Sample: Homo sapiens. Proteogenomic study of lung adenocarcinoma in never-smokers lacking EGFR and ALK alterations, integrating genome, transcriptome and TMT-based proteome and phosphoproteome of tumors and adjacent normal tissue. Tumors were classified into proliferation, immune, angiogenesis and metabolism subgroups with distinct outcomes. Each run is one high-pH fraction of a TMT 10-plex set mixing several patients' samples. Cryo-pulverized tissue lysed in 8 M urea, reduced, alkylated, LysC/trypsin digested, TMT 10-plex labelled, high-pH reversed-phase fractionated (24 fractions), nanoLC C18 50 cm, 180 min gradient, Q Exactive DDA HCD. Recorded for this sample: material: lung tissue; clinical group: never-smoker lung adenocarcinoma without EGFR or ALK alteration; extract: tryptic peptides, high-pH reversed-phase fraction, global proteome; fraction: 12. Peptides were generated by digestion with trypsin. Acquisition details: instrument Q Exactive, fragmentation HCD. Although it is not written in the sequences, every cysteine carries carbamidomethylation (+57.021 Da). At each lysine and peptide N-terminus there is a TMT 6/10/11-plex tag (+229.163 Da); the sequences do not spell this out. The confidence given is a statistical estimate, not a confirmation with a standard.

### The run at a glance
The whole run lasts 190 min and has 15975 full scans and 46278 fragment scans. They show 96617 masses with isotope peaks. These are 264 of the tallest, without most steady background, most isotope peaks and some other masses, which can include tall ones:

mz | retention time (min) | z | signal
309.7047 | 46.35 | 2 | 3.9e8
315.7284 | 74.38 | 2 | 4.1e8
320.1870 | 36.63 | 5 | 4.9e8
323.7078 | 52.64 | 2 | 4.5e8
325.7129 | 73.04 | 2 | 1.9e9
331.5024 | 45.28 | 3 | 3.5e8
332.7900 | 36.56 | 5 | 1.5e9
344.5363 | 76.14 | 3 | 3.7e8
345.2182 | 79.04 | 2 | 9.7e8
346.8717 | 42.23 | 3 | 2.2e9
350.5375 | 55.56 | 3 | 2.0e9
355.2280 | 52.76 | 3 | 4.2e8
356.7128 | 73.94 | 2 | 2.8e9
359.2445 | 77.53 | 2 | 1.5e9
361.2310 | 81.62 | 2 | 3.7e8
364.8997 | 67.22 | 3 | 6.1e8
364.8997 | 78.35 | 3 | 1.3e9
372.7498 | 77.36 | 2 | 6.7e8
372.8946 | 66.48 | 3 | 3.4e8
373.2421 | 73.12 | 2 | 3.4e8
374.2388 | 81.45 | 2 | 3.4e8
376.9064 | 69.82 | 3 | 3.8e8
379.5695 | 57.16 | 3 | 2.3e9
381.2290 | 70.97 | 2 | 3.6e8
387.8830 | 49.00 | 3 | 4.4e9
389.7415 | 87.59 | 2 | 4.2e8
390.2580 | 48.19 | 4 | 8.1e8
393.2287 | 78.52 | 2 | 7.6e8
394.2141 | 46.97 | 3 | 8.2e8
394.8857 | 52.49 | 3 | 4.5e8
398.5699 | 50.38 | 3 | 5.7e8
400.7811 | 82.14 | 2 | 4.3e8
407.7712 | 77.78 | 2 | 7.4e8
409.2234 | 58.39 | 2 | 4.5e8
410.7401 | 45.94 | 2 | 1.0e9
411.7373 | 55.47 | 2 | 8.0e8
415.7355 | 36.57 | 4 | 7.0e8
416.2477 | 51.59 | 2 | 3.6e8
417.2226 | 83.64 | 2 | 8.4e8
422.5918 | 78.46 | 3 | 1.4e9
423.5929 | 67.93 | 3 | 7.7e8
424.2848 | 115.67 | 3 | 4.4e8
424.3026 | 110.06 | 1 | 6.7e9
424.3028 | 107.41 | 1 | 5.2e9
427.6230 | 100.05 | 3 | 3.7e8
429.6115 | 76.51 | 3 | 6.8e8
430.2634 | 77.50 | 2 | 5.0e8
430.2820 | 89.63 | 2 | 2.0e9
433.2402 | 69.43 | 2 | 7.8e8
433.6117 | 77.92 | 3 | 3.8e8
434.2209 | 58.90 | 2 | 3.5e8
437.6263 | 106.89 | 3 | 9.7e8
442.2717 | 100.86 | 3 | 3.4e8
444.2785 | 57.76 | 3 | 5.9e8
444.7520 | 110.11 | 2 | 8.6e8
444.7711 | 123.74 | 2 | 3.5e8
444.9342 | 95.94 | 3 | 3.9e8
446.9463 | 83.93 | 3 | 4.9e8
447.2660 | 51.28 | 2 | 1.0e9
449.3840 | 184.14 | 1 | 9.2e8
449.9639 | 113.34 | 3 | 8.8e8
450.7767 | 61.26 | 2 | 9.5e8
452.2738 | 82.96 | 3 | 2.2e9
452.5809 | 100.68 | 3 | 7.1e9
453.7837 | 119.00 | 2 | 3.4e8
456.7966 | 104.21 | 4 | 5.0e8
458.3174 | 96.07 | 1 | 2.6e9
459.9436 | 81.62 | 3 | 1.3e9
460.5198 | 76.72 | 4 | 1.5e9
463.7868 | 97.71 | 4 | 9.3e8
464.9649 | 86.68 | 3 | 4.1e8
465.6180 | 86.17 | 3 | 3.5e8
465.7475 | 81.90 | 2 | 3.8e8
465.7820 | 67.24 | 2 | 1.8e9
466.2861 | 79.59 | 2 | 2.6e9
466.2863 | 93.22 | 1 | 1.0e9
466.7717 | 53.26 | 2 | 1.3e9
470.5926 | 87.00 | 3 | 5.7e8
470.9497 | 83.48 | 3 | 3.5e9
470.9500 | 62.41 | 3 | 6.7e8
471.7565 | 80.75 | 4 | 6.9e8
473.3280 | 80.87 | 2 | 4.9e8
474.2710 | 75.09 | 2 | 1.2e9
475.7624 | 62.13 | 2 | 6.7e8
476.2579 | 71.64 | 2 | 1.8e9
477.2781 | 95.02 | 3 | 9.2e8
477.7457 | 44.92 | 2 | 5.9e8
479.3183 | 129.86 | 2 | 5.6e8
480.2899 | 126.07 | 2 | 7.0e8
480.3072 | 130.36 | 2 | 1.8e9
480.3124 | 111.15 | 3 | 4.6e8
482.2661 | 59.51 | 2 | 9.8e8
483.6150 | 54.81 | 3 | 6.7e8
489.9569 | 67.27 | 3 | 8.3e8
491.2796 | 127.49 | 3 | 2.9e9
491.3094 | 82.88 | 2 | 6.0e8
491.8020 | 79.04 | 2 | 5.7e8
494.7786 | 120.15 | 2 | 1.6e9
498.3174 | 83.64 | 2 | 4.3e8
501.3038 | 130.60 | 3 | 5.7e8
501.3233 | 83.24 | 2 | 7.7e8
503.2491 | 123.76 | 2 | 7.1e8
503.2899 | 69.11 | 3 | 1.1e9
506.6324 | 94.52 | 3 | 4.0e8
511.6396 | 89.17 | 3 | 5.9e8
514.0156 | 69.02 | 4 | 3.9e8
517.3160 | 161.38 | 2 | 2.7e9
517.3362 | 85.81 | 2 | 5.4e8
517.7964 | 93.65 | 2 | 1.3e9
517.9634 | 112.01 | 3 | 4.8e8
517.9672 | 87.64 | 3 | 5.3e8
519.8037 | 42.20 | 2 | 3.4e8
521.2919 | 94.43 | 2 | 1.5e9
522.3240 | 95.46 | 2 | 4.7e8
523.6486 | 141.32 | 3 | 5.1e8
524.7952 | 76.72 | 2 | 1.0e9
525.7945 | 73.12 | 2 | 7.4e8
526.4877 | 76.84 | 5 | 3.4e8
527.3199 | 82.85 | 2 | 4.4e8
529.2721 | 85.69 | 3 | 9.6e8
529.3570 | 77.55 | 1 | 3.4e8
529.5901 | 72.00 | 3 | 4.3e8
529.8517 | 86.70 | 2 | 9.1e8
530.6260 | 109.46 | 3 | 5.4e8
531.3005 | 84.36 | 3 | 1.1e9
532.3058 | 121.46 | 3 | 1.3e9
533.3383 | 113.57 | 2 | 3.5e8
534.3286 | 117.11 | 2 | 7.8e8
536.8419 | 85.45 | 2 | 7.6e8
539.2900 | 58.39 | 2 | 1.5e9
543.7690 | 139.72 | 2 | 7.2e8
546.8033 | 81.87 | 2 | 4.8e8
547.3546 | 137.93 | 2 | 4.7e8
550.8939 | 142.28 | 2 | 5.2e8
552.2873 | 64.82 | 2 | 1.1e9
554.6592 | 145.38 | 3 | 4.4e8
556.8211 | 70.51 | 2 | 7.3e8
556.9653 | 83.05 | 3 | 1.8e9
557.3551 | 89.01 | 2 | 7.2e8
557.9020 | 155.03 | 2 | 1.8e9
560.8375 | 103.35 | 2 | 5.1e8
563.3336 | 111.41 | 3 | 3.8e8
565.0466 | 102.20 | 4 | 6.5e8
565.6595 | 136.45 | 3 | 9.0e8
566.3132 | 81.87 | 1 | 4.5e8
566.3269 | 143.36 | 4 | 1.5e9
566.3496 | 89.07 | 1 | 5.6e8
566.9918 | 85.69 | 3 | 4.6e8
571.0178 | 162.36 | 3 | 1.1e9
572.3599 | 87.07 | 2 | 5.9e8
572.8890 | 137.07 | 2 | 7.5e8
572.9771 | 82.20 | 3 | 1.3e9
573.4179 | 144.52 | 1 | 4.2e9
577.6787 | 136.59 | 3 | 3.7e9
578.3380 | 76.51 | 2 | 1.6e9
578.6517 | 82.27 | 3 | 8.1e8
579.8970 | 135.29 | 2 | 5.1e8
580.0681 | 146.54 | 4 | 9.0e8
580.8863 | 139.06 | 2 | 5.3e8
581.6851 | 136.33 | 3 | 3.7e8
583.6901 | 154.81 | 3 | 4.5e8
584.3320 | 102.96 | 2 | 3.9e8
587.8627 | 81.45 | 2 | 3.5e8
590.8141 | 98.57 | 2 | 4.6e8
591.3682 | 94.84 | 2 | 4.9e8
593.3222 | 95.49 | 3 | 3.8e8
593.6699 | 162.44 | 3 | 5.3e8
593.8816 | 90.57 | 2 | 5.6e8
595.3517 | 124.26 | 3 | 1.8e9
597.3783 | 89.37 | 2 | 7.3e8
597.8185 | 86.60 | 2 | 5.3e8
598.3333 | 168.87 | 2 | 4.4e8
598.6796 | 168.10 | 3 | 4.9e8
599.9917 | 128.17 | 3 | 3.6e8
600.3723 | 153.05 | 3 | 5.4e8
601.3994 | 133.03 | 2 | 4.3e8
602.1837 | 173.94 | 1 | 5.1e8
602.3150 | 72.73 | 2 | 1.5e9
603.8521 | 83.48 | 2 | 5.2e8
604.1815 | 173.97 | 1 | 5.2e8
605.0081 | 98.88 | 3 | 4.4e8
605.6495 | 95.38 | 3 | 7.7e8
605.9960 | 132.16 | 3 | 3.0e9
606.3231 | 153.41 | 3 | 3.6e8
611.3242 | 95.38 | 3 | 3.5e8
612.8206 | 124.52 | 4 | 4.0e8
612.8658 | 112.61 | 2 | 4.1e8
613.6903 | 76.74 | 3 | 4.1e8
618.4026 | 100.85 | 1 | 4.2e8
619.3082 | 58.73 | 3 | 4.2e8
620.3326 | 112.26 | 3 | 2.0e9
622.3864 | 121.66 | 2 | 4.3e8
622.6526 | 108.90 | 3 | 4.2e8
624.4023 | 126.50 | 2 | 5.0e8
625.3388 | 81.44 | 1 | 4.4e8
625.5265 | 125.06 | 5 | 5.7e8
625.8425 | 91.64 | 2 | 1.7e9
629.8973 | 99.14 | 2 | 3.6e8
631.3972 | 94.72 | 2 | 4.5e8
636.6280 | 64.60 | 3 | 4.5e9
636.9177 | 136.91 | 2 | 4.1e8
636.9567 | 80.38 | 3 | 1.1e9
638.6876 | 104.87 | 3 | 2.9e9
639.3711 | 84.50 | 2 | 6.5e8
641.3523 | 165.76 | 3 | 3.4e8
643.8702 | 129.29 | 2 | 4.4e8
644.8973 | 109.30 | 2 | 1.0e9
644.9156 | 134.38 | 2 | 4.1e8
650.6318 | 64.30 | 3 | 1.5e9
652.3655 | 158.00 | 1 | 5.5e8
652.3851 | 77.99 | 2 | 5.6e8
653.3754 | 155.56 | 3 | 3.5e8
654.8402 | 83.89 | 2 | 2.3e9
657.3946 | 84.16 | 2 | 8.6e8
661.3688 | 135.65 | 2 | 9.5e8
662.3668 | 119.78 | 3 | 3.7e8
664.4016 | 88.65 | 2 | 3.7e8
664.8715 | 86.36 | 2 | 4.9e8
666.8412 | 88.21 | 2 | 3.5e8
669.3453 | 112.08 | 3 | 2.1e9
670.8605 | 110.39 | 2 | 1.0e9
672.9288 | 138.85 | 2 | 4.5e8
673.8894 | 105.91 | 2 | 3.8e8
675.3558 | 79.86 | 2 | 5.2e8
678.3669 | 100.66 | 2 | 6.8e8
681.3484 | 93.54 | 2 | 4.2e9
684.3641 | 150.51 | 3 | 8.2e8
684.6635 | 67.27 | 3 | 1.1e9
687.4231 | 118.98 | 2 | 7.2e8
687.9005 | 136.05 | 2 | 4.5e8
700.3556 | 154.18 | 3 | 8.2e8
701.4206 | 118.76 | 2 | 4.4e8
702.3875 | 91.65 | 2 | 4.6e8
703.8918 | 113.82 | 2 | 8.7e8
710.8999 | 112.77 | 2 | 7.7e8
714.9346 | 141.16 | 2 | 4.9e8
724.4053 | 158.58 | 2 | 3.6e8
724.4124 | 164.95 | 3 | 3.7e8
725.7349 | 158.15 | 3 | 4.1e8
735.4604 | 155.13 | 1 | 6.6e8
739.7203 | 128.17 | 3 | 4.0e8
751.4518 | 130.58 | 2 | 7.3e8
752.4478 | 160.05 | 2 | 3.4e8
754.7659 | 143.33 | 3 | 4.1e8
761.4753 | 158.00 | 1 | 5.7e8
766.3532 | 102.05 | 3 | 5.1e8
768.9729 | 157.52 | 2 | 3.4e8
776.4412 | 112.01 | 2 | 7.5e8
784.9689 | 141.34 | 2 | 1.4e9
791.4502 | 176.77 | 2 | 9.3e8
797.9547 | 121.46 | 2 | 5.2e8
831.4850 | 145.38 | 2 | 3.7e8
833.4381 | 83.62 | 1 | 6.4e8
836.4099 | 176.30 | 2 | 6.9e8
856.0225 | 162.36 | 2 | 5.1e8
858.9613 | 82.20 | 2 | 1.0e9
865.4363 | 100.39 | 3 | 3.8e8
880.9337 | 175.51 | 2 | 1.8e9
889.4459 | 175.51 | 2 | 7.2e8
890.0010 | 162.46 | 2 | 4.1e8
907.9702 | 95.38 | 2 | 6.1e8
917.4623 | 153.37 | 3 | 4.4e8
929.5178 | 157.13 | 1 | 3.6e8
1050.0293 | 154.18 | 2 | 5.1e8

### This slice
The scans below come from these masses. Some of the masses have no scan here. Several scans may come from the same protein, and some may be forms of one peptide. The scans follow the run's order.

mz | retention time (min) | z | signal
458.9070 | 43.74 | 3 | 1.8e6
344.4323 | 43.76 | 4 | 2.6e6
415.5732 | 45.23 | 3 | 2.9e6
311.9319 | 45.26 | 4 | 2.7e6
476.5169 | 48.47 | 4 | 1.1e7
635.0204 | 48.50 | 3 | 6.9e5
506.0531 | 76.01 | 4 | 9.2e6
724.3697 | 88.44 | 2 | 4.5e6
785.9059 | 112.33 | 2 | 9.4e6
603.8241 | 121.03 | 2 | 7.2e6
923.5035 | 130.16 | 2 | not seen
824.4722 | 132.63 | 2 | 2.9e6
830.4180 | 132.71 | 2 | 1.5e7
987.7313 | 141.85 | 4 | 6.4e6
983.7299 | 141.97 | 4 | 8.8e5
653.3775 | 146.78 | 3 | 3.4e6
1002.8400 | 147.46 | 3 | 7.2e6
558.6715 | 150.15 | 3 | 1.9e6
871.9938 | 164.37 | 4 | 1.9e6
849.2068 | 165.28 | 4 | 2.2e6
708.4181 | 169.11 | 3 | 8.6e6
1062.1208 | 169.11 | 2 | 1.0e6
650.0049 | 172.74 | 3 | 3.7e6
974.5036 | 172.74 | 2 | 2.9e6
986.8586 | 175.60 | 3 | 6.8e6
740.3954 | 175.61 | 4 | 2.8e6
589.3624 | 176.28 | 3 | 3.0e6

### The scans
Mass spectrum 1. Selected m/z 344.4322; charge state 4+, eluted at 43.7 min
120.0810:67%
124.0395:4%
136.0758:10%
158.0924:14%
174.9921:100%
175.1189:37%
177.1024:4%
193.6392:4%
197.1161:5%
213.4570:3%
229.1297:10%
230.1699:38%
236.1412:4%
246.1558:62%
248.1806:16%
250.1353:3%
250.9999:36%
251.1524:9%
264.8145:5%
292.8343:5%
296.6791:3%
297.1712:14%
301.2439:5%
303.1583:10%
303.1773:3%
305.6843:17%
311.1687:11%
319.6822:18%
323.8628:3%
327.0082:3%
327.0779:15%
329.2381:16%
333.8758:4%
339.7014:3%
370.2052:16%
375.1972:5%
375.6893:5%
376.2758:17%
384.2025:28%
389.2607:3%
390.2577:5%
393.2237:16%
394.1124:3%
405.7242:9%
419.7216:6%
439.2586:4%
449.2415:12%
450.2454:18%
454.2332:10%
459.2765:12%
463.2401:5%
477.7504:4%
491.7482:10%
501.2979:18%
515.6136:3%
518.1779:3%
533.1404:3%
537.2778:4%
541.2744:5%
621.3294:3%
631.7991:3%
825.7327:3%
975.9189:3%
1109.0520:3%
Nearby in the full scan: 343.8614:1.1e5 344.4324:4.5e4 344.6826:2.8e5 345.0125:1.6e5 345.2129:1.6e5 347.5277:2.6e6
Call: DRHEASGFAR
Assignment confidence: secure, 99%
Not ruled out: n/a
Interpreted peaks: 120.0810 is F immonium; 246.1558 is y2; 230.1699 is intact tag; 175.1189 is y1; 384.2025 is b4++; 319.6822 is b3++; 501.2979 is b2; 450.2454 is y4; 393.2237 is y3; 158.0924 is y1-NH3; 311.1687 is b3-NH3++; 454.2332 is b6-H2O++; 491.7482 is b7++; 229.1297 is y2-NH3; 251.1524 is b2++; 419.7216 is b5++; 375.6893 is b4-NH3++; 375.1972 is b4-H2O++; 197.1161 is y3++; 463.2401 is b6++; 537.2778 is y5; 213.4570 is b3+++; 621.3294 is b3-NH3

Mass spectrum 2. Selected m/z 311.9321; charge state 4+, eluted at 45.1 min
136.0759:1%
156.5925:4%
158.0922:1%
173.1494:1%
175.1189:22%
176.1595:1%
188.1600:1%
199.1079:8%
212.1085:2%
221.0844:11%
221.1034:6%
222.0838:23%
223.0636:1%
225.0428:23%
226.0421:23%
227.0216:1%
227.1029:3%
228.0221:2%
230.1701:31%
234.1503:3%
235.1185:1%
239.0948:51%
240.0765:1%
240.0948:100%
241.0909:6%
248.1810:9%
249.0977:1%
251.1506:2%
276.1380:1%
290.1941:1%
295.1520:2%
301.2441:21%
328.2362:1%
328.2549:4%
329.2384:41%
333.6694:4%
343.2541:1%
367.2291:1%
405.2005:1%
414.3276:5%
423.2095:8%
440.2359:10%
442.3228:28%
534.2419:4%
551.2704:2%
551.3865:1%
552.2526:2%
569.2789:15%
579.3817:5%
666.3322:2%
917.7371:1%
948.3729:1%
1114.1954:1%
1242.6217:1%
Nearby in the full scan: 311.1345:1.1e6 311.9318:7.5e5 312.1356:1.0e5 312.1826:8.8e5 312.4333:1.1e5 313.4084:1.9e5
Call: VLHPEQHR
Assignment confidence: secure, 99%
Not ruled out: n/a
Interpreted peaks: 329.2384 is b1; 230.1701 is intact tag; 442.3228 is b2; 175.1189 is y1; 301.2441 is a1; 569.2789 is y4; 440.2359 is y3; 423.2095 is y3-NH3; 579.3817 is b3; 414.3276 is a2; 333.6694 is y5++; 156.5925 is y2++; 552.2526 is y4-NH3; 295.1520 is y2-NH3; 212.1085 is y3-NH3++; 666.3322 is y5; 551.2704 is y4-H2O; 276.1380 is y4-H2O++; 551.3865 is a3; 290.1941 is b3++; 158.0922 is y1-NH3

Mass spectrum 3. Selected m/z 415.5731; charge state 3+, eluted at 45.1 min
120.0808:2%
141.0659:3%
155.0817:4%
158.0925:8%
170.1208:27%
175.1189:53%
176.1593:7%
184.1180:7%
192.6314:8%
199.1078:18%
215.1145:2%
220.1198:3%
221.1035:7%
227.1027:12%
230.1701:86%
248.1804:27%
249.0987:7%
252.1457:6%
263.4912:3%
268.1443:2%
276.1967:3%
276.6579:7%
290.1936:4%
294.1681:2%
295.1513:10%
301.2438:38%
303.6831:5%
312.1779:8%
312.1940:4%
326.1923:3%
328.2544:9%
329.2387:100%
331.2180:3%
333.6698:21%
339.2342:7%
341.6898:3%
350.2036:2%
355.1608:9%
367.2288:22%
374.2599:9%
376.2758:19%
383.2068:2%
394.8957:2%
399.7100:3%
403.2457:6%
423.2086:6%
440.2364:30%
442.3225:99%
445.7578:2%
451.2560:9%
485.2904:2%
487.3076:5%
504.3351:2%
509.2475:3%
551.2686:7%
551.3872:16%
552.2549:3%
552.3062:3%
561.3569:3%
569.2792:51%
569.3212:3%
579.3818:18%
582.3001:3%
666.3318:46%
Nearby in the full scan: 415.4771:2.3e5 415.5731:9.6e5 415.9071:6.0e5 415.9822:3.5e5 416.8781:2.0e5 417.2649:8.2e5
The same neutral mass as scan 2, at another charge and at about the same time. The peaks in common include that scan's b2, b3, b3++, y1, y3, y4, y5 and y5++.
Call: VLHPEQHR
Assignment confidence: secure, 99%
Not ruled out: n/a
Interpreted peaks: 329.2387 is b1; 442.3225 is b2; 230.1701 is intact tag; 175.1189 is y1; 569.2792 is y4; 666.3318 is y5; 301.2438 is a1; 440.2364 is y3; 333.6698 is y5++; 579.3818 is b3; 199.1078 is int PE-CO; 551.3872 is a3; 227.1027 is int PE; 295.1513 is y2-NH3; 355.1608 is int PEQ; 158.0925 is y1-NH3; 312.1779 is y2; 551.2686 is y4-H2O; 403.2457 is b5++; 423.2086 is y3-NH3; 290.1936 is b3++; 552.2549 is y4-NH3; 294.1681 is y2-H2O

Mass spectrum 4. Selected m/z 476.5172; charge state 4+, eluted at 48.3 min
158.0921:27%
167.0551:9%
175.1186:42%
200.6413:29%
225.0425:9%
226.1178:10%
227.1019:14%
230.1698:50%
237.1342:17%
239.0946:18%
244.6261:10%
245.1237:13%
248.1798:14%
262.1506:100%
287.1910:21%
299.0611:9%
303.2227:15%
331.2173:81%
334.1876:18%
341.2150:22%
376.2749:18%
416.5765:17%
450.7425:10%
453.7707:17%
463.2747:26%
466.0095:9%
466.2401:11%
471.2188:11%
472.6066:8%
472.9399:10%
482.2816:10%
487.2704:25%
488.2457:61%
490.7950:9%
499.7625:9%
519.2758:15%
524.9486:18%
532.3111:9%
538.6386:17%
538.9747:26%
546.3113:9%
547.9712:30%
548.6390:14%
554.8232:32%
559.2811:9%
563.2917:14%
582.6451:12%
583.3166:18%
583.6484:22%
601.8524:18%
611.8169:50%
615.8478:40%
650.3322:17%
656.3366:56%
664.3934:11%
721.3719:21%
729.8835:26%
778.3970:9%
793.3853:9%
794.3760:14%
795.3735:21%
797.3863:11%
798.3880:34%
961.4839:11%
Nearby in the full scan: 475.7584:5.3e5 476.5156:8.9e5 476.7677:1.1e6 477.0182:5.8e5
Call: TPPRPQGQRPAPESR
Assignment confidence: secure, 99%
Not ruled out: n/a
Interpreted peaks: 262.1506 is y2; 331.2173 is b1; 488.2457 is y4; 656.3366 is y6; 611.8169 is y11++; 230.1698 is intact tag; 175.1186 is y1; 615.8478 is b9-NH3++; 547.9712 is b13+++; 158.0921 is y1-NH3; 729.8835 is y13-NH3++; 341.2150 is b4++; 524.9486 is y14+++; 416.5765 is b9+++; 453.7707 is b6++; 303.2227 is a1; 227.1019 is int PE; 563.2917 is y10++; 245.1237 is y2-NH3; 471.2188 is y4-NH3; 664.3934 is b4-NH3; 244.6261 is y4++; 472.9399 is b11+++ 13C; 482.2816 is b7++; 226.1178 is int PQ; 559.2811 is y5; 546.3113 is b8++; 472.6066 is b11+++

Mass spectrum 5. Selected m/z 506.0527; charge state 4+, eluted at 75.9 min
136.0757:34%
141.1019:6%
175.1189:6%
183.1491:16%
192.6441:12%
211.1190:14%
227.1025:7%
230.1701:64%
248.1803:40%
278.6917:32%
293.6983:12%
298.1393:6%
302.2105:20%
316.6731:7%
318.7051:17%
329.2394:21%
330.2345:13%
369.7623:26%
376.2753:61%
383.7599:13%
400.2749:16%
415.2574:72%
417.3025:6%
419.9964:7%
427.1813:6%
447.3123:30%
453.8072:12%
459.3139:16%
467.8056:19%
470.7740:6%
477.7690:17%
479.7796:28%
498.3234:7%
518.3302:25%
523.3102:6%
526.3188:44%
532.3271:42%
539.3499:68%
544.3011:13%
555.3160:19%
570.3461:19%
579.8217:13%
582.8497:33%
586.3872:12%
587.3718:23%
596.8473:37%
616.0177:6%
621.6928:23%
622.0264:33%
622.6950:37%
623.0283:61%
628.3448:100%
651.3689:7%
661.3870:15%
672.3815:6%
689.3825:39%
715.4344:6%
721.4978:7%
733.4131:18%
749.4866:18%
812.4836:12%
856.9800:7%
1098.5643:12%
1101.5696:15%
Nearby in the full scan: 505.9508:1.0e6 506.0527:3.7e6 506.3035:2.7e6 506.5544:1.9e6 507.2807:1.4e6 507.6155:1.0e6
Call: VARPLPAEEPERAK
Assignment confidence: secure, 99%
Not ruled out: n/a
Interpreted peaks: 628.3448 is y9++; 415.2574 is y5++; 539.3499 is b3-NH3; 230.1701 is intact tag; 376.2753 is y1; 532.3271 is b8++; 596.8473 is b9++; 278.6917 is b3++; 447.3123 is y2; 479.7796 is y6++; 329.2394 is b1; 302.2105 is y3++; 467.8056 is b7++; 733.4131 is y11++; 749.4866 is b5-NH3; 318.7051 is b4-NH3++; 400.2749 is b2; 579.8217 is y8++; 383.7599 is b5++; 544.3011 is y7++; 586.3872 is y3-NH3; 812.4836 is y5-NH3; 293.6983 is y3-NH3++; 227.1025 is int EP; 427.1813 is int PAEE; 715.4344 is y4-NH3; 298.1393 is int PAE; 470.7740 is y6-H2O++

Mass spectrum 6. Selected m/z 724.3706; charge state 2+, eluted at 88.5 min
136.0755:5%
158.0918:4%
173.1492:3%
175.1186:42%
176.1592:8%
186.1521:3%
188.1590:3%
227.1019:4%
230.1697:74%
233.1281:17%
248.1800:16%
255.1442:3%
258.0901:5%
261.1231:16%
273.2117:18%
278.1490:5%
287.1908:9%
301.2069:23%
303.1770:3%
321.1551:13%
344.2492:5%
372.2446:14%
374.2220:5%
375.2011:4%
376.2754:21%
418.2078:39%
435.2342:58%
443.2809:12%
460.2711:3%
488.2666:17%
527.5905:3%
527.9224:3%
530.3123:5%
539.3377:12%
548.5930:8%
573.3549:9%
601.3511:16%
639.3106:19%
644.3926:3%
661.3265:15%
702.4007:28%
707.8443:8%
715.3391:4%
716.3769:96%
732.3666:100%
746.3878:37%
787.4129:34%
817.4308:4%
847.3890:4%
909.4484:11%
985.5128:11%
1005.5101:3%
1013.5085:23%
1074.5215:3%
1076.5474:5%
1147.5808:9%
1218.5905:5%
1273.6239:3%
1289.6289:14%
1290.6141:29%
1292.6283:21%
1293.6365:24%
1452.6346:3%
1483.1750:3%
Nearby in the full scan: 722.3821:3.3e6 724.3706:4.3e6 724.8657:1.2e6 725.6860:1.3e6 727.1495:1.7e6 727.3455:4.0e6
Call: GSNLDAPEPYR
Assignment confidence: secure, 99%
Not ruled out: n/a
Interpreted peaks: 732.3666 is y6; 716.3769 is b5; 230.1697 is intact tag; 435.2342 is y3; 175.1186 is y1; 418.2078 is y3-NH3; 787.4129 is b6; 1013.5085 is b8; 233.1281 is int PY-CO; 488.2666 is b3; 261.1231 is int PY; 601.3511 is b4; 661.3265 is y5; 321.1551 is y2-NH3; 985.5128 is a8; 573.3549 is a4; 287.1908 is b1; 374.2220 is b2; 136.0755 is Y immonium; 847.3890 is y7; 227.1019 is int PE; 158.0918 is y1-NH3; 715.3391 is y6-NH3; 460.2711 is a3; 1074.5215 is y9; 1273.6239 is b10
Further peaks fit a co-eluting peptide: AAASTDYYK, charge 2, m/z 724.40; its peaks: 372.2446 is b2; 376.2754 is y1; 443.2809 is b3; 530.3123 is b4; 539.3377 is y2; 702.4007 is y3; 746.3878 is b6; 817.4308 is y4; 909.4484 is b7; 1005.5101 is y6; 1076.5474 is y7; 1147.5808 is y8

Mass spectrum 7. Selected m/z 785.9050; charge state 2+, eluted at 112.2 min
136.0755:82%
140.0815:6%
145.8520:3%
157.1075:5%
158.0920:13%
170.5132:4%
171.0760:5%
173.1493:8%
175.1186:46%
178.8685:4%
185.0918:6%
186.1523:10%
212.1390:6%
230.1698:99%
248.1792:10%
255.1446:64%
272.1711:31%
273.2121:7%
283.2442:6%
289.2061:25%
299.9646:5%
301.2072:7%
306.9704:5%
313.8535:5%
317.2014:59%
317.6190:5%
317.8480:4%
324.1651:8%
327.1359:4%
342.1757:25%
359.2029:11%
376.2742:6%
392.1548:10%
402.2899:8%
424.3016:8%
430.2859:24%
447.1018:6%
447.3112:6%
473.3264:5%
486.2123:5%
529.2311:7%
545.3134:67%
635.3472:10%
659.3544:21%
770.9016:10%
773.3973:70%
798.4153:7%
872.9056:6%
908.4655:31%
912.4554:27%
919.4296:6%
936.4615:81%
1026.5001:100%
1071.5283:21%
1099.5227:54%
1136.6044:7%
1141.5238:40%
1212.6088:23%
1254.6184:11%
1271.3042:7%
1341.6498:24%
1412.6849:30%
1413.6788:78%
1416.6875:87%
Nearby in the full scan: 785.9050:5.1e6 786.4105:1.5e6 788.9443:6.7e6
Call: SLDNGGYYISPR
Assignment confidence: secure, 99%
Not ruled out: n/a
Interpreted peaks: 1026.5001 is y9; 230.1698 is intact tag; 136.0755 is Y immonium; 936.4615 is b7; 773.3973 is b6; 545.3134 is b3; 255.1446 is y2-NH3; 317.2014 is b1; 1099.5227 is b8; 175.1186 is y1; 1141.5238 is y10; 272.1711 is y2; 908.4655 is a7; 912.4554 is y8; 342.1757 is y3-NH3; 289.2061 is a1; 430.2859 is b2; 1212.6088 is b9; 659.3544 is b4; 1071.5283 is a8; 158.0920 is y1-NH3; 359.2029 is y3; 1254.6184 is y11; 635.3472 is y5; 392.1548 is int NGGY; 402.2899 is a2; 798.4153 is y6; 185.0918 is int SP; 919.4296 is b7-NH3; 157.1075 is y1-H2O; 327.1359 is int YY

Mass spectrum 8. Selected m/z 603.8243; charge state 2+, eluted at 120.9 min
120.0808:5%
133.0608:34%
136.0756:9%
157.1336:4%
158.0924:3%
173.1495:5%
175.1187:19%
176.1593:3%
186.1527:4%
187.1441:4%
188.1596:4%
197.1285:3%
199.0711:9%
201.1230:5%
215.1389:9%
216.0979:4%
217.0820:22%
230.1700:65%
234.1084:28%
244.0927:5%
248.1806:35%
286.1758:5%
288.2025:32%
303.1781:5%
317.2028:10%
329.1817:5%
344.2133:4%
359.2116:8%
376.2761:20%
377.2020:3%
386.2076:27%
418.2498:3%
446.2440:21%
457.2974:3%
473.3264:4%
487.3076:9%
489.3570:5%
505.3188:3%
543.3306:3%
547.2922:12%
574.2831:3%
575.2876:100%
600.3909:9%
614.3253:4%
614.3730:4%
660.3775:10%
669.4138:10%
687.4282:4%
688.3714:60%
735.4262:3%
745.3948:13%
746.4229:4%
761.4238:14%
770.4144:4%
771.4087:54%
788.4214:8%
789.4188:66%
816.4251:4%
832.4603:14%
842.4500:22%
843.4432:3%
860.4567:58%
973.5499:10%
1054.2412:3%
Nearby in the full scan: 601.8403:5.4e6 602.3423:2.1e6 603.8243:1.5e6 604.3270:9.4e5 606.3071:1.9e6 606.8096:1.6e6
Call: SEEITALTN
Assignment confidence: secure, 99%
Not ruled out: n/a
Interpreted peaks: 575.2876 is b3; 789.4188 is b5; 230.1700 is intact tag; 688.3714 is b4; 860.4567 is b6; 771.4087 is b5-H2O; 133.0608 is y1; 234.1084 is y2; 842.4500 is b6-H2O; 217.0820 is y2-NH3; 446.2440 is b2; 761.4238 is a5; 832.4603 is a6; 547.2922 is a3; 660.3775 is a4; 317.2028 is b1; 215.1389 is int IT; 329.1817 is y3-H2O; 286.1758 is int ITA; 216.0979 is y2-H2O; 187.1441 is int IT-CO; 197.1285 is int IT-H2O; 418.2498 is a2

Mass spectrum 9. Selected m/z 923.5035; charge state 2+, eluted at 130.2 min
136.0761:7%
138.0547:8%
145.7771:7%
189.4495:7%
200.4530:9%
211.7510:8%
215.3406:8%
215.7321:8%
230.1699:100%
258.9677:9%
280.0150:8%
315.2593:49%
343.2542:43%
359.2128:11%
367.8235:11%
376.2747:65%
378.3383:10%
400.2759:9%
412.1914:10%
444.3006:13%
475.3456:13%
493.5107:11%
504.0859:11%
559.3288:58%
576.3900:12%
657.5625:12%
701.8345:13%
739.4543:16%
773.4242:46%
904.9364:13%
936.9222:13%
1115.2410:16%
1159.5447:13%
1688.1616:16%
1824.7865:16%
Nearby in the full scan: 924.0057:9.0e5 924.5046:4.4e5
Call: ITDVDNGYYTVK
Assignment confidence: secure, 99%
Not ruled out: n/a
Interpreted peaks: 230.1699 is intact tag; 376.2747 is y1; 559.3288 is b3; 315.2593 is a1; 773.4242 is b5; 343.2542 is b1; 739.4543 is y4; 444.3006 is b2; 475.3456 is y2; 576.3900 is y3; 136.0761 is Y immonium

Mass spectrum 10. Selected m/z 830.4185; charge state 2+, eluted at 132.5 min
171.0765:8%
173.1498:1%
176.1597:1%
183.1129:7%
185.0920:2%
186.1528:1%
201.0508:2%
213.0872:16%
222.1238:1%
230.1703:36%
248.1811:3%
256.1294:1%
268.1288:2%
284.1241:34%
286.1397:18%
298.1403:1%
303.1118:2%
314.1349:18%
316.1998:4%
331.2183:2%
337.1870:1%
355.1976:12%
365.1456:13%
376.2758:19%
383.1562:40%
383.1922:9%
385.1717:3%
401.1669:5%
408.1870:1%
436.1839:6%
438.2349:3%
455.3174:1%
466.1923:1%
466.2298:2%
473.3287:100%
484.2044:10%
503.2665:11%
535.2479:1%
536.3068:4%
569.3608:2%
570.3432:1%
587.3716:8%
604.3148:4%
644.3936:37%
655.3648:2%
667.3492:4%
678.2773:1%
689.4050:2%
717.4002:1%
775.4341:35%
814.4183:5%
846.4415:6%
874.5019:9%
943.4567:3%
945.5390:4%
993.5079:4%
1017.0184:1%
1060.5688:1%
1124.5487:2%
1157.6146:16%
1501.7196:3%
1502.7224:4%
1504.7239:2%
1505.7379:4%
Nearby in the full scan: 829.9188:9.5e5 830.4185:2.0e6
Call: TGDTIEFMCK
Assignment confidence: probable, 90%
Not ruled out: n/a
Interpreted peaks: 230.1703 is intact tag; 376.2758 is y1; 503.2665 is b3; 846.4415 is b6; 814.4183 is y4; 536.3068 is y2; 667.3492 is y3; 993.5079 is b7; 604.3148 is b4; 943.4567 is y5; 689.4050 is a5; 1124.5487 is b8; 331.2183 is b1; 717.4002 is b5

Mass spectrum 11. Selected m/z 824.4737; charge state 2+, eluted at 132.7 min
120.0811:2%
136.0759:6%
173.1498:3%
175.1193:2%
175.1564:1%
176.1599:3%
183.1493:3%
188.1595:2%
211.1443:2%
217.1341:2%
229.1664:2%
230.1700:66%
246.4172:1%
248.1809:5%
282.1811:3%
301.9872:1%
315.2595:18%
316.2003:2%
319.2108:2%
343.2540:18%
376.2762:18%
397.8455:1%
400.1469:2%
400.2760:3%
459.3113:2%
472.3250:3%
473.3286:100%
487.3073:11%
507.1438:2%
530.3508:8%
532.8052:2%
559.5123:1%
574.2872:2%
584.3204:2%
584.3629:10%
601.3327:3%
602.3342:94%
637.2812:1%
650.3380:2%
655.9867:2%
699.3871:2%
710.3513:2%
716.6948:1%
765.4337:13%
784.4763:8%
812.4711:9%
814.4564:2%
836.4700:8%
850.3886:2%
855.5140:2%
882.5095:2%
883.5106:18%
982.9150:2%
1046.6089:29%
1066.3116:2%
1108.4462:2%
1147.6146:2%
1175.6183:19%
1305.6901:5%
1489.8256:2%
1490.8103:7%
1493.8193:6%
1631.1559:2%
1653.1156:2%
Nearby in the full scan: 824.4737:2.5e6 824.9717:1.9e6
Call: IGSDPLAYEPK
Assignment confidence: secure, 99%
Not ruled out: n/a
Interpreted peaks: 473.3286 is y2; 602.3342 is b4; 230.1700 is intact tag; 1046.6089 is y7; 1175.6183 is b9; 343.2540 is b1; 883.5106 is b7; 376.2762 is y1; 315.2595 is a1; 765.4337 is y4; 487.3073 is b3; 584.3629 is y3-H2O; 812.4711 is b6; 784.4763 is a6; 836.4700 is y5; 136.0759 is Y immonium; 1305.6901 is y10; 183.1493 is int PL-CO; 400.2760 is b2; 282.1811 is int PLA; 855.5140 is a7; 459.3113 is a3; 584.3204 is b4-H2O; 1147.6146 is a9; 211.1443 is int PL; 699.3871 is b5; 574.2872 is int PLAYE

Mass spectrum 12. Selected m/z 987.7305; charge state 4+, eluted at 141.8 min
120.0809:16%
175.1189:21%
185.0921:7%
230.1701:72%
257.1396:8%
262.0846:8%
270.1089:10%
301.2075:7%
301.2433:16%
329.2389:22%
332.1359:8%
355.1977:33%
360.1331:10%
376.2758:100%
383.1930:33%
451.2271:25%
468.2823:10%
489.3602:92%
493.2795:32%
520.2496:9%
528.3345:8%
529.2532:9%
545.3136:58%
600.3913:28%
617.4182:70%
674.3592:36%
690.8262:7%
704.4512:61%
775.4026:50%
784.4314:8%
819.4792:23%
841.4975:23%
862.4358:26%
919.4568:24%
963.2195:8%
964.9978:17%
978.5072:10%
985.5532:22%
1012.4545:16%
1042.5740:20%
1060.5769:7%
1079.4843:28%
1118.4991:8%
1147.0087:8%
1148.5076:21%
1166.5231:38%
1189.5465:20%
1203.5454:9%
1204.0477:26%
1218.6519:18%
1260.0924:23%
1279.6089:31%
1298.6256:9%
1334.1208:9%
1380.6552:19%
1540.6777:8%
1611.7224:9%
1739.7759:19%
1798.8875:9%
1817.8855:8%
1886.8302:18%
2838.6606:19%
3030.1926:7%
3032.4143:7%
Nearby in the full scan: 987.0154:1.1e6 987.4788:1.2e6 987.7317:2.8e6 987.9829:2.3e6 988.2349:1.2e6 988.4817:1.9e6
Call: VTDETSGCSLTCAQFHPDGLIFGTGTM(ox)DSQIK
Assignment confidence: secure, 99%
Not ruled out: n/a
Interpreted peaks: 376.2758 is y1; 489.3602 is y2; 230.1701 is intact tag; 617.4182 is y3; 704.4512 is y4; 545.3136 is b3; 775.4026 is b5; 1166.5231 is b9; 674.3592 is b4; 383.1930 is int PDGL; 1279.6089 is b10; 600.3913 is y3-NH3; 1079.4843 is b8; 1204.0477 is b20++ 13C; 862.4358 is b6; 919.4568 is b7; 819.4792 is y5; 1260.0924 is b21++; 329.2389 is b1; 1148.5076 is b9-H2O; 1380.6552 is b11; 1739.7759 is b14; 1886.8302 is b15; 1218.6519 is y10-CH4SO; 120.0809 is F immonium; 1012.4545 is b16++; 301.2433 is a1; 270.1089 is int PDG; 360.1331 is int CAQ; 1203.5454 is b20++; 1611.7224 is b13; 1540.6777 is b12; 262.0846 is int TC; 1118.4991 is b18++; 1147.0087 is b19++

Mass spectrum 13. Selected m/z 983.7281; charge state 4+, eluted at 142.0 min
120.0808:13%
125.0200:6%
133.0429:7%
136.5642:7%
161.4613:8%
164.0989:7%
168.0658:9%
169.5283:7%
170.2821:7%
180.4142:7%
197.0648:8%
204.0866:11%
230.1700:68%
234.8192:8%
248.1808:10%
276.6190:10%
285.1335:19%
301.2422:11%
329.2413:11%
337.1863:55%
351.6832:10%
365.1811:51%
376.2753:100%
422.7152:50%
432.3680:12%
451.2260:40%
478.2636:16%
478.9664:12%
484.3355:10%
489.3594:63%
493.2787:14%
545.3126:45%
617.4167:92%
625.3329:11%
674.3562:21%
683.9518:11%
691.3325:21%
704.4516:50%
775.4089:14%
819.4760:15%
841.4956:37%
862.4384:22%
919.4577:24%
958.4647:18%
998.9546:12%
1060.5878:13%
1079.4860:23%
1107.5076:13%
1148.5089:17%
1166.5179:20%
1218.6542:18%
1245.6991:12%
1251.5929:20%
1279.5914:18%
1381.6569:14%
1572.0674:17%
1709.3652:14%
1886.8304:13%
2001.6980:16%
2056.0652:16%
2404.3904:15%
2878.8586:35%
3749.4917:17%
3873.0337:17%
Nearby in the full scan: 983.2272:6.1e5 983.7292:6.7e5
Against scan 12, the neutral mass is about 16.01 Da lighter. Shared peaks include scan 12's b9, b10, b15, y1, y2, y3, y4 and y5.
Call: VTDETSGCSLTCAQFHPDGLIFGTGTMDSQIK
Assignment confidence: probable, 90%
Not ruled out: n/a
Interpreted peaks: 376.2753 is y1; 617.4167 is y3; 230.1700 is intact tag; 489.3594 is y2; 704.4516 is y4; 545.3126 is b3; 919.4577 is b7; 1079.4860 is b8; 862.4384 is b6; 674.3562 is b4; 1166.5179 is b9; 285.1335 is int FH; 1279.5914 is b10; 1148.5089 is b9-H2O; 819.4760 is y5; 775.4089 is b5; 1886.8304 is b15; 120.0808 is F immonium; 301.2422 is a1; 329.2413 is b1; 133.0429 is C(cam) immonium

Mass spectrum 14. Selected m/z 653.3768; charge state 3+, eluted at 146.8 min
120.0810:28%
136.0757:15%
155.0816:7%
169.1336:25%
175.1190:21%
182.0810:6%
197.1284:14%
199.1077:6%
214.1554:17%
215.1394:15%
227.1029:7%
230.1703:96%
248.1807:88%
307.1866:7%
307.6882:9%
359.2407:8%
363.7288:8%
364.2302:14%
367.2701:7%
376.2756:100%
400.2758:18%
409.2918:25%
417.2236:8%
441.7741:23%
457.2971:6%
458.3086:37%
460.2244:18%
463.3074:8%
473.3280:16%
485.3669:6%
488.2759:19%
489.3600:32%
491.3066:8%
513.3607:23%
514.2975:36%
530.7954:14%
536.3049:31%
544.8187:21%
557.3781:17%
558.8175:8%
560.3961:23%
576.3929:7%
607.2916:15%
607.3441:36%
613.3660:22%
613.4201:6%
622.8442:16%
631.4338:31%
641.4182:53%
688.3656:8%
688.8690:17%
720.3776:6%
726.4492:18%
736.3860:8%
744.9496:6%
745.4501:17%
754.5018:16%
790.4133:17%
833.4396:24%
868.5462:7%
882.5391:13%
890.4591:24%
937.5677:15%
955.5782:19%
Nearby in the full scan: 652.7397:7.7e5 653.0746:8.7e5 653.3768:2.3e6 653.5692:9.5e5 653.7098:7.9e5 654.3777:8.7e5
Call: LGLQLNSLGPEACK
Assignment confidence: secure, 99%
Not ruled out: n/a
Interpreted peaks: 376.2756 is y1; 230.1703 is intact tag; 641.4182 is b4; 607.3441 is y3; 536.3049 is y2; 833.4396 is y5; 890.4591 is y6; 513.3607 is b3; 955.5782 is b7; 400.2758 is b2; 754.5018 is b5; 937.5677 is b7-H2O; 417.2236 is y5++; 736.3860 is y4; 868.5462 is b6; 613.4201 is a4; 485.3669 is a3

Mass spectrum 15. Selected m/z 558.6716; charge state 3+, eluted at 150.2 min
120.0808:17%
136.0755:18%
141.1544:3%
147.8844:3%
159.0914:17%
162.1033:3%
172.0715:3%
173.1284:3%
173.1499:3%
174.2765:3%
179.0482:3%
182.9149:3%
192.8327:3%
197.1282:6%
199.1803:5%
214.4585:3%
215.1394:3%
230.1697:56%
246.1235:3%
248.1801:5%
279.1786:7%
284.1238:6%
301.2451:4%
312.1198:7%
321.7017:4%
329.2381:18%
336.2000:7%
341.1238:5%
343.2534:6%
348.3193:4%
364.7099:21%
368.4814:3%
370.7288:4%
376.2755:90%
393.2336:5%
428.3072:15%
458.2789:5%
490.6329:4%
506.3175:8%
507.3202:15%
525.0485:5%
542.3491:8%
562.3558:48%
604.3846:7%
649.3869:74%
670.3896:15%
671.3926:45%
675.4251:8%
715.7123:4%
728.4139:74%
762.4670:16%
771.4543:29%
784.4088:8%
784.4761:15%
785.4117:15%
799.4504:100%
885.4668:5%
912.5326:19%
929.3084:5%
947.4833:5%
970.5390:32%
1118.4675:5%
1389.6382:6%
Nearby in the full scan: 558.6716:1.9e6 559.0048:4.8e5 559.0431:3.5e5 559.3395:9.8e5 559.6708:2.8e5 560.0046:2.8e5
Call: VVENGALLSWK
Assignment confidence: secure, 99%
Not ruled out: n/a
Interpreted peaks: 799.4504 is b6; 376.2755 is y1; 728.4139 is b5; 649.3869 is y3; 230.1697 is intact tag; 562.3558 is y2; 671.3926 is b4; 771.4543 is a6; 912.5326 is b7; 329.2381 is b1; 159.0914 is W immonium; 762.4670 is y4; 428.3072 is b2; 301.2451 is a1; 172.0715 is int NG

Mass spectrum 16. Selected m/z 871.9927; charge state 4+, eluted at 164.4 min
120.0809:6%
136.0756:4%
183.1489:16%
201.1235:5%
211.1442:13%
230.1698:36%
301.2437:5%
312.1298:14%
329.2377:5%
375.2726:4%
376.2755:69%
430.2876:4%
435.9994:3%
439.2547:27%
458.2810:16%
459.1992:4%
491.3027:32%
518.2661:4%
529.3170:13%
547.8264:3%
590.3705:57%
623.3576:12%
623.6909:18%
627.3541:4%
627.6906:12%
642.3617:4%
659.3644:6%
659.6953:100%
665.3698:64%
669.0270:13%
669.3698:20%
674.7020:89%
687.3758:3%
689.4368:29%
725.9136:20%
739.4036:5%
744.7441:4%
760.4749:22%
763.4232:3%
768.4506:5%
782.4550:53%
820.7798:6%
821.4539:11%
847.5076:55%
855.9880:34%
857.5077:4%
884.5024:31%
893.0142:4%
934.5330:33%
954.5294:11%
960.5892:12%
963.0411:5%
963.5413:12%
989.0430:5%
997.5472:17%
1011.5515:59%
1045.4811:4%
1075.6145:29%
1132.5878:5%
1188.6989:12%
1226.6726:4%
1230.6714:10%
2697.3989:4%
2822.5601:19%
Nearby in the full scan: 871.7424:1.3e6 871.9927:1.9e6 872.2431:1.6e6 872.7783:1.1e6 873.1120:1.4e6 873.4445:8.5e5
Call: VEAPQALRENILFGM(ox)GNPLLDISAVVDK as its M+1 isotope
Assignment confidence: favoured, 70%
Not ruled out: VEAPQALRENILFGMGNP(ox)LLDISAVVDK as its M+1 isotope, outside chance, 15%
Same sequence; the site is what is uncertain.
Interpreted peaks (first sequence): 376.2755 is y1; 590.3705 is y3; 847.5076 is y6; 782.4550 is b12++; 230.1698 is intact tag; 855.9880 is b13++; 491.3027 is y2; 884.5024 is b14++; 689.4368 is y4; 1075.6145 is y8; 439.2547 is int PLLD; 760.4749 is y5; 669.3698 is b10++; 725.9136 is b11++; 183.1489 is int PL-CO; 458.2810 is b2; 211.1442 is int PL; 529.3170 is b3; 960.5892 is y7; 1188.6989 is y9; 120.0809 is F immonium; 329.2377 is b1; 201.1235 is int IS; 301.2437 is a1; 430.2876 is a2; 547.8264 is b8++

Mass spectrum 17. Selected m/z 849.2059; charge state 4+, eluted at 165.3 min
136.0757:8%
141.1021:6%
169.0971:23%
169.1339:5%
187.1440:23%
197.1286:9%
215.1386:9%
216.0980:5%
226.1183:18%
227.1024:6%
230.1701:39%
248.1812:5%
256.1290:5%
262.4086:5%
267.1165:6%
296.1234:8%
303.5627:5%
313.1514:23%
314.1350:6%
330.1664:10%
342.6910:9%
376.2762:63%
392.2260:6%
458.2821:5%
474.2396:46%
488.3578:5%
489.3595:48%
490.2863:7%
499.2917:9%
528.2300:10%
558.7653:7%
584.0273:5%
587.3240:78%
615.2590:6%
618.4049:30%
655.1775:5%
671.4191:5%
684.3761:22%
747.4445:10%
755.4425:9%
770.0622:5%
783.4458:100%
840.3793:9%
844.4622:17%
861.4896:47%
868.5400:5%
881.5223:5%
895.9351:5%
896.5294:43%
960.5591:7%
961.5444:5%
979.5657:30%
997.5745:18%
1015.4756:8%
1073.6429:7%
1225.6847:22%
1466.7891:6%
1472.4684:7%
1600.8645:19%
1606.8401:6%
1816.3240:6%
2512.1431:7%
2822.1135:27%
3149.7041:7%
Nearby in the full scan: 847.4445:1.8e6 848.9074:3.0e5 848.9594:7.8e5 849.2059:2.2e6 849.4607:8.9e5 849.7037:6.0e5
Call: EDLPVITIDPASPQSPESVDLVNEELK as its M+1 isotope
Assignment confidence: probable, 90%
Not ruled out: EDLPVITIDPASPQ(deam)SPESVDLVNEELK, outside chance, 5%
The 1 Da shift has two readings: isotope or deamidation.
Interpreted peaks (first sequence): 783.4458 is b5; 587.3240 is b3; 376.2762 is y1; 489.3595 is y2; 861.4896 is y5; 474.2396 is b2; 896.5294 is b6; 230.1701 is intact tag; 979.5657 is b7-H2O; 618.4049 is y3; 313.1514 is int SPQ; 187.1440 is int IT-CO; 169.0971 is int PA; 684.3761 is b4; 1225.6847 is b9; 1600.8645 is y12; 226.1183 is int PQ; 997.5745 is b7; 528.2300 is int PESVD; 747.4445 is y4; 330.1664 is int TID; 215.1386 is int IT; 197.1286 is int PV; 296.1234 is int SPE-H2O; 960.5591 is y6; 1073.6429 is y7; 227.1024 is int PE; 314.1350 is int SPE; 141.1021 is int PA-CO; 868.5400 is a6; 256.1290 is int PAS; 169.1339 is int PV-CO; 216.0980 is int QS

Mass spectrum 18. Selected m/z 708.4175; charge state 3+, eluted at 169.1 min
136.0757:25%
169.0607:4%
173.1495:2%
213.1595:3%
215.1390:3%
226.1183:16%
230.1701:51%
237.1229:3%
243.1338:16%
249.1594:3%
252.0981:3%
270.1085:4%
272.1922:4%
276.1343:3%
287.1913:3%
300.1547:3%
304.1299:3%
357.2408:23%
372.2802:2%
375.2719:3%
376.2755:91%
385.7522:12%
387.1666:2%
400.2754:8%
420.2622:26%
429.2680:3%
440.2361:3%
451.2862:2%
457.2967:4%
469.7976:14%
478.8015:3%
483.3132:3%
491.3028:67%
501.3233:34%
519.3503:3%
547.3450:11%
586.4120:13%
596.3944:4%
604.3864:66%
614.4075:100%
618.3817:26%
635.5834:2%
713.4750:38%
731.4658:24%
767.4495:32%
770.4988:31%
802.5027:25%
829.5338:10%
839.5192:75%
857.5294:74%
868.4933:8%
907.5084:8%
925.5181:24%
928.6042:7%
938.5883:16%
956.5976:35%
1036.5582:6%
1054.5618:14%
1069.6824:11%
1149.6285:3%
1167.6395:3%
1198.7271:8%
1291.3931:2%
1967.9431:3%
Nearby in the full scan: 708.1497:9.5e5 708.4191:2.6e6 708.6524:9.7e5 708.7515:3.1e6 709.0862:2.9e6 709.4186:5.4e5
Call: GLTIVGSVLEGTYLDK
Assignment confidence: secure, 99%
Not ruled out: n/a
Interpreted peaks: 614.4075 is b4; 376.2755 is y1; 839.5192 is b7-H2O; 857.5294 is b7; 491.3028 is y2; 604.3864 is y3; 230.1701 is intact tag; 713.4750 is b5; 956.5976 is b8; 501.3233 is b3; 767.4495 is y4; 770.4988 is b6; 136.0757 is Y immonium; 925.5181 is y6; 938.5883 is b8-H2O; 243.1338 is int LE; 1054.5618 is y7; 586.4120 is a4; 1069.6824 is b9; 829.5338 is a7; 400.2754 is b2; 868.4933 is y5; 1198.7271 is b10; 907.5084 is y6-H2O; 928.6042 is a8; 1036.5582 is y7-H2O; 596.3944 is b4-H2O; 1167.6395 is y8; 215.1390 is int LT; 483.3132 is b3-H2O; 300.1547 is int LEG; 1149.6285 is y8-H2O; 287.1913 is b1; 213.1595 is int IV; 372.2802 is a2

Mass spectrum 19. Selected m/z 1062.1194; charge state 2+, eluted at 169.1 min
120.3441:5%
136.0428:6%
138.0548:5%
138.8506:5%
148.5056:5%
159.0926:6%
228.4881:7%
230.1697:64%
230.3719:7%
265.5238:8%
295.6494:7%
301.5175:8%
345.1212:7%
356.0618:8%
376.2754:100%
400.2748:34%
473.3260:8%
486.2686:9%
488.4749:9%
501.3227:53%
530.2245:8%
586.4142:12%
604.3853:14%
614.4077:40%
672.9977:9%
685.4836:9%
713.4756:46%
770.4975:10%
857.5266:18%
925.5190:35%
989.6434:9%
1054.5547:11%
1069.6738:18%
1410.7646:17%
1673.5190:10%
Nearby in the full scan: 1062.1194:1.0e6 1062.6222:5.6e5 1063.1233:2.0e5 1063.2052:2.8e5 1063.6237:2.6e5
Same neutral mass as scan 18, at another charge and at about the same time. Recurring here: scan 18's b5, b6, b7, b9, y1, y3, y6 and y7.
Call: GLTIVGSVLEGTYLDK
Assignment confidence: secure, 99%
Not ruled out: n/a
Interpreted peaks: 376.2754 is y1; 230.1697 is intact tag; 501.3227 is b3; 713.4756 is b5; 614.4077 is b4; 925.5190 is y6; 400.2748 is b2; 857.5266 is b7; 1069.6738 is b9; 1410.7646 is y11; 604.3853 is y3; 586.4142 is a4; 1054.5547 is y7; 770.4975 is b6; 685.4836 is a5; 473.3260 is a3

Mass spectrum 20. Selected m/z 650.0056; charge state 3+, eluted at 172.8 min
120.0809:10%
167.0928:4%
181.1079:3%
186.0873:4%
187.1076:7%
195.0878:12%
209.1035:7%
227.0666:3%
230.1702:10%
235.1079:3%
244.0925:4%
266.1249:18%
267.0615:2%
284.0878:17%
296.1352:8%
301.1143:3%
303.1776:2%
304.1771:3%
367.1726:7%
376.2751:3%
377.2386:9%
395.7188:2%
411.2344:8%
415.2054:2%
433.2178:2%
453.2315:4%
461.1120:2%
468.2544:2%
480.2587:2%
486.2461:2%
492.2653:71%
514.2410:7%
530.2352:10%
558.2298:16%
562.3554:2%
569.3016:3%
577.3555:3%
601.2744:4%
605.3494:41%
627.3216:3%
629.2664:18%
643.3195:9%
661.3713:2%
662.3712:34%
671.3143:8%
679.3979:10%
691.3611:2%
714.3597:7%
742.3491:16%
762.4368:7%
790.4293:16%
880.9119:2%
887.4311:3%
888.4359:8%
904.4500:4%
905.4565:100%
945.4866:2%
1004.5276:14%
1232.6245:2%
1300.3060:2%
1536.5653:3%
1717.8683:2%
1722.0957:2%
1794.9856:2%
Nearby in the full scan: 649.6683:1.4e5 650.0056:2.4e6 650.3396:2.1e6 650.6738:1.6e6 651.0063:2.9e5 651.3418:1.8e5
Call: FDLGQDVIDFTGHALA
Assignment confidence: secure, 99%
Not ruled out: n/a
Interpreted peaks: 905.4565 is b6; 492.2653 is b2; 605.3494 is b3; 662.3712 is b4; 266.1249 is int GHA; 790.4293 is b5; 1004.5276 is b7; 195.0878 is int GH; 120.0809 is F immonium; 230.1702 is intact tag; 377.2386 is b1; 296.1352 is int TGH; 411.2344 is y4; 888.4359 is b6-NH3; 209.1035 is int HA; 762.4368 is a5; 367.1726 is int TGHA; 167.0928 is int GH-CO; 244.0925 is int QD; 186.0873 is int GQ; 181.1079 is int HA-CO; 569.3016 is y6; 301.1143 is int GQD; 577.3555 is a3; 1232.6245 is b9; 468.2544 is y5

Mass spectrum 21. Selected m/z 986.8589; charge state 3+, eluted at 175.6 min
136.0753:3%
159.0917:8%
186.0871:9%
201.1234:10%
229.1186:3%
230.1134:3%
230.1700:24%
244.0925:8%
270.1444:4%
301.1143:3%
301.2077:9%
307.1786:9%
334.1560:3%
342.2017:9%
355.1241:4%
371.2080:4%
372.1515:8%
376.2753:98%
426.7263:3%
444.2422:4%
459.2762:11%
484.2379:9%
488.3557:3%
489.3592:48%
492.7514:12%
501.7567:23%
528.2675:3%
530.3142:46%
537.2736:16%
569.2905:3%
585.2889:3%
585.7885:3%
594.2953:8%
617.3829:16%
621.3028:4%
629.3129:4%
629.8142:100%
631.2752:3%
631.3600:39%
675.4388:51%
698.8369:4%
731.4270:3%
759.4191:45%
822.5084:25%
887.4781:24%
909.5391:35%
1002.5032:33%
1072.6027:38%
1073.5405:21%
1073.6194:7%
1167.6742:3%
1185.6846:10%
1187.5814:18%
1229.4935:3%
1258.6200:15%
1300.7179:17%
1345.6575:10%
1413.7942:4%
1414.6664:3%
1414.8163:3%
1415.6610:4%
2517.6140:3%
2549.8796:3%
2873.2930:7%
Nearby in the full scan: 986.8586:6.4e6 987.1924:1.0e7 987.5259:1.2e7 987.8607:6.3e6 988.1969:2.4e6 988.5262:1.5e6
Call: ATGATQQDANASSLLDIYSFWLK
Assignment confidence: secure, 99%
Not ruled out: n/a
Interpreted peaks: 376.2753 is y1; 675.4388 is y3; 489.3592 is y2; 530.3142 is b4; 759.4191 is b6; 631.3600 is b5; 1072.6027 is y6; 909.5391 is y5; 1002.5032 is b8; 822.5084 is y4; 230.1700 is intact tag; 887.4781 is b7; 1073.5405 is b9; 1187.5814 is b10; 1300.7179 is y8; 1258.6200 is b11; 459.2762 is b3; 201.1234 is int SL; 1345.6575 is b12; 1185.6846 is y7; 342.2017 is int LLD; 301.2077 is b1; 186.0871 is int AN; 372.1515 is int QQD; 244.0925 is int QD; 159.0917 is W immonium; 1415.6610 is b13-NH3; 1413.7942 is y9; 1414.6664 is b13-H2O; 731.4270 is a6; 301.1143 is int DAN; 334.1560 is int FW; 1167.6742 is y7-H2O; 229.1186 is int LD; 136.0753 is Y immonium; 230.1134 is int TQ

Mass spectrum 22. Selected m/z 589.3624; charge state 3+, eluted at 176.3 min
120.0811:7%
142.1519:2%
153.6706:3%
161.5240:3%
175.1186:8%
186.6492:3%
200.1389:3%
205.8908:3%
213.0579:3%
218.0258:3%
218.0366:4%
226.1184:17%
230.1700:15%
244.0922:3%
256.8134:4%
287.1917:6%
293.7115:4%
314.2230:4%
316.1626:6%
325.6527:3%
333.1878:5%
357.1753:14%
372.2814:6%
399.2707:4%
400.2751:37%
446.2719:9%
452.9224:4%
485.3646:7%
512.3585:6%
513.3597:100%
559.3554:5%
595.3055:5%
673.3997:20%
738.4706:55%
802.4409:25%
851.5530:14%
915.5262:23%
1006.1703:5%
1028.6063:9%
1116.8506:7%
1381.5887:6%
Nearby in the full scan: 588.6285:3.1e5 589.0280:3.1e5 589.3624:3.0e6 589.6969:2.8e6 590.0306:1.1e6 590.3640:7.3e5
Call: GLLPQILENLLSAR
Assignment confidence: secure, 99%
Not ruled out: n/a
Interpreted peaks: 513.3597 is b3; 738.4706 is b5; 400.2751 is b2; 802.4409 is y7; 915.5262 is y8; 673.3997 is y6; 226.1184 is int PQ; 230.1700 is intact tag; 357.1753 is int LEN; 851.5530 is b6; 446.2719 is y4; 1028.6063 is y9; 175.1186 is y1; 485.3646 is a3; 316.1626 is y3-NH3; 287.1917 is b1; 372.2814 is a2; 333.1878 is y3; 559.3554 is y5; 244.0922 is int EN

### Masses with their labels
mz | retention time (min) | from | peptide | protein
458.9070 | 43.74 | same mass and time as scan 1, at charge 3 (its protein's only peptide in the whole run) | DRHEASGFAR | RBM17 (rests on one peptide)
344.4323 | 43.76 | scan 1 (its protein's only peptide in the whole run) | DRHEASGFAR | RBM17 (rests on one peptide)
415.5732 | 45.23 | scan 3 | VLHPEQHR | DNMT1
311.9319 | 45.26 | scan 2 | VLHPEQHR | DNMT1
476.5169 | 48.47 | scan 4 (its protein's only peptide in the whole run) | TPPRPQGQRPAPESR | RNF5 (rests on one peptide)
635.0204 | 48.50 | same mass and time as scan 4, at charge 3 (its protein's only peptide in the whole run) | TPPRPQGQRPAPESR | RNF5 (rests on one peptide)
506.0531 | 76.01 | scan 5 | VARPLPAEEPERAK | DNMT1
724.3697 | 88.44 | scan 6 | GSNLDAPEPYR | DNMT1
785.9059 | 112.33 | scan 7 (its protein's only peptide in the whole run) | SLDNGGYYISPR | LYN (rests on one peptide)
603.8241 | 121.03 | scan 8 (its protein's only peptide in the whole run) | SEEITALTN | AMPD3 (rests on one peptide)
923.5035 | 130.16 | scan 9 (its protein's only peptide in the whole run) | ITDVDNGYYTVK | ZGPAT (rests on one peptide)
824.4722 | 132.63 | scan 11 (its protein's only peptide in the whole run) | IGSDPLAYEPK | SLC9A1 (rests on one peptide)
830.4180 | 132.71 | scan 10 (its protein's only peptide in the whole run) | TGDTIEFMCK | CFHR3 (or a close relative) (rests on one peptide)
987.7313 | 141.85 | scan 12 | VTDETSGCSLTCAQFHPDGLIFGTGTM(ox)DSQIK | PRPF19
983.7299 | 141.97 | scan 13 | VTDETSGCSLTCAQFHPDGLIFGTGTMDSQIK | PRPF19
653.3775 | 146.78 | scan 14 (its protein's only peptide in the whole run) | LGLQLNSLGPEACK | NLRX1 (rests on one peptide)
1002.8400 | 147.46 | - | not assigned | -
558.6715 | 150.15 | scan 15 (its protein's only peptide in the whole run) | VVENGALLSWK | DAG1 (rests on one peptide)
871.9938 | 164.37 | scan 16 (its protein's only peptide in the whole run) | VEAPQALRENILFGM(ox)GNPLLDISAVVDK as its M+1 isotope (site uncertain) | ADK (rests on one peptide)
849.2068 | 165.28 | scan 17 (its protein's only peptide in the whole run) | EDLPVITIDPASPQSPESVDLVNEELK as its M+1 isotope | SLC9A1 (rests on one peptide)
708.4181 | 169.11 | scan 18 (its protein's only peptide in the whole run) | GLTIVGSVLEGTYLDK | SLC12A7 (rests on one peptide)
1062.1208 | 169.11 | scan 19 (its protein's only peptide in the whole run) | GLTIVGSVLEGTYLDK | SLC12A7 (rests on one peptide)
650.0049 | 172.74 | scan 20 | FDLGQDVIDFTGHALA | GDI2 (or a close relative)
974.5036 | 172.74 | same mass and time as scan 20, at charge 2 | FDLGQDVIDFTGHALA | GDI2 (or a close relative)
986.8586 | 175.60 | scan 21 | ATGATQQDANASSLLDIYSFWLK | NOLC1
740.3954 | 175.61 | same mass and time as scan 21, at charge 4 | ATGATQQDANASSLLDIYSFWLK | NOLC1
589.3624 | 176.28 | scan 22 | GLLPQILENLLSAR | POLD1

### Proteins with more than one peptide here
- Scans 2, 3, 5 and 6: 3 peptides of DNA (cytosine-5)-methyltransferase 1 (DNMT1, P26358). These scans cover residues 213-226, 982-992 and 1539-1546 of its 1616 residues.
- Scans 11 and 17: 2 peptides of Sodium/hydrogen exchanger 1 (SLC9A1, P19634). These scans cover residues 701-738 of its 815 residues.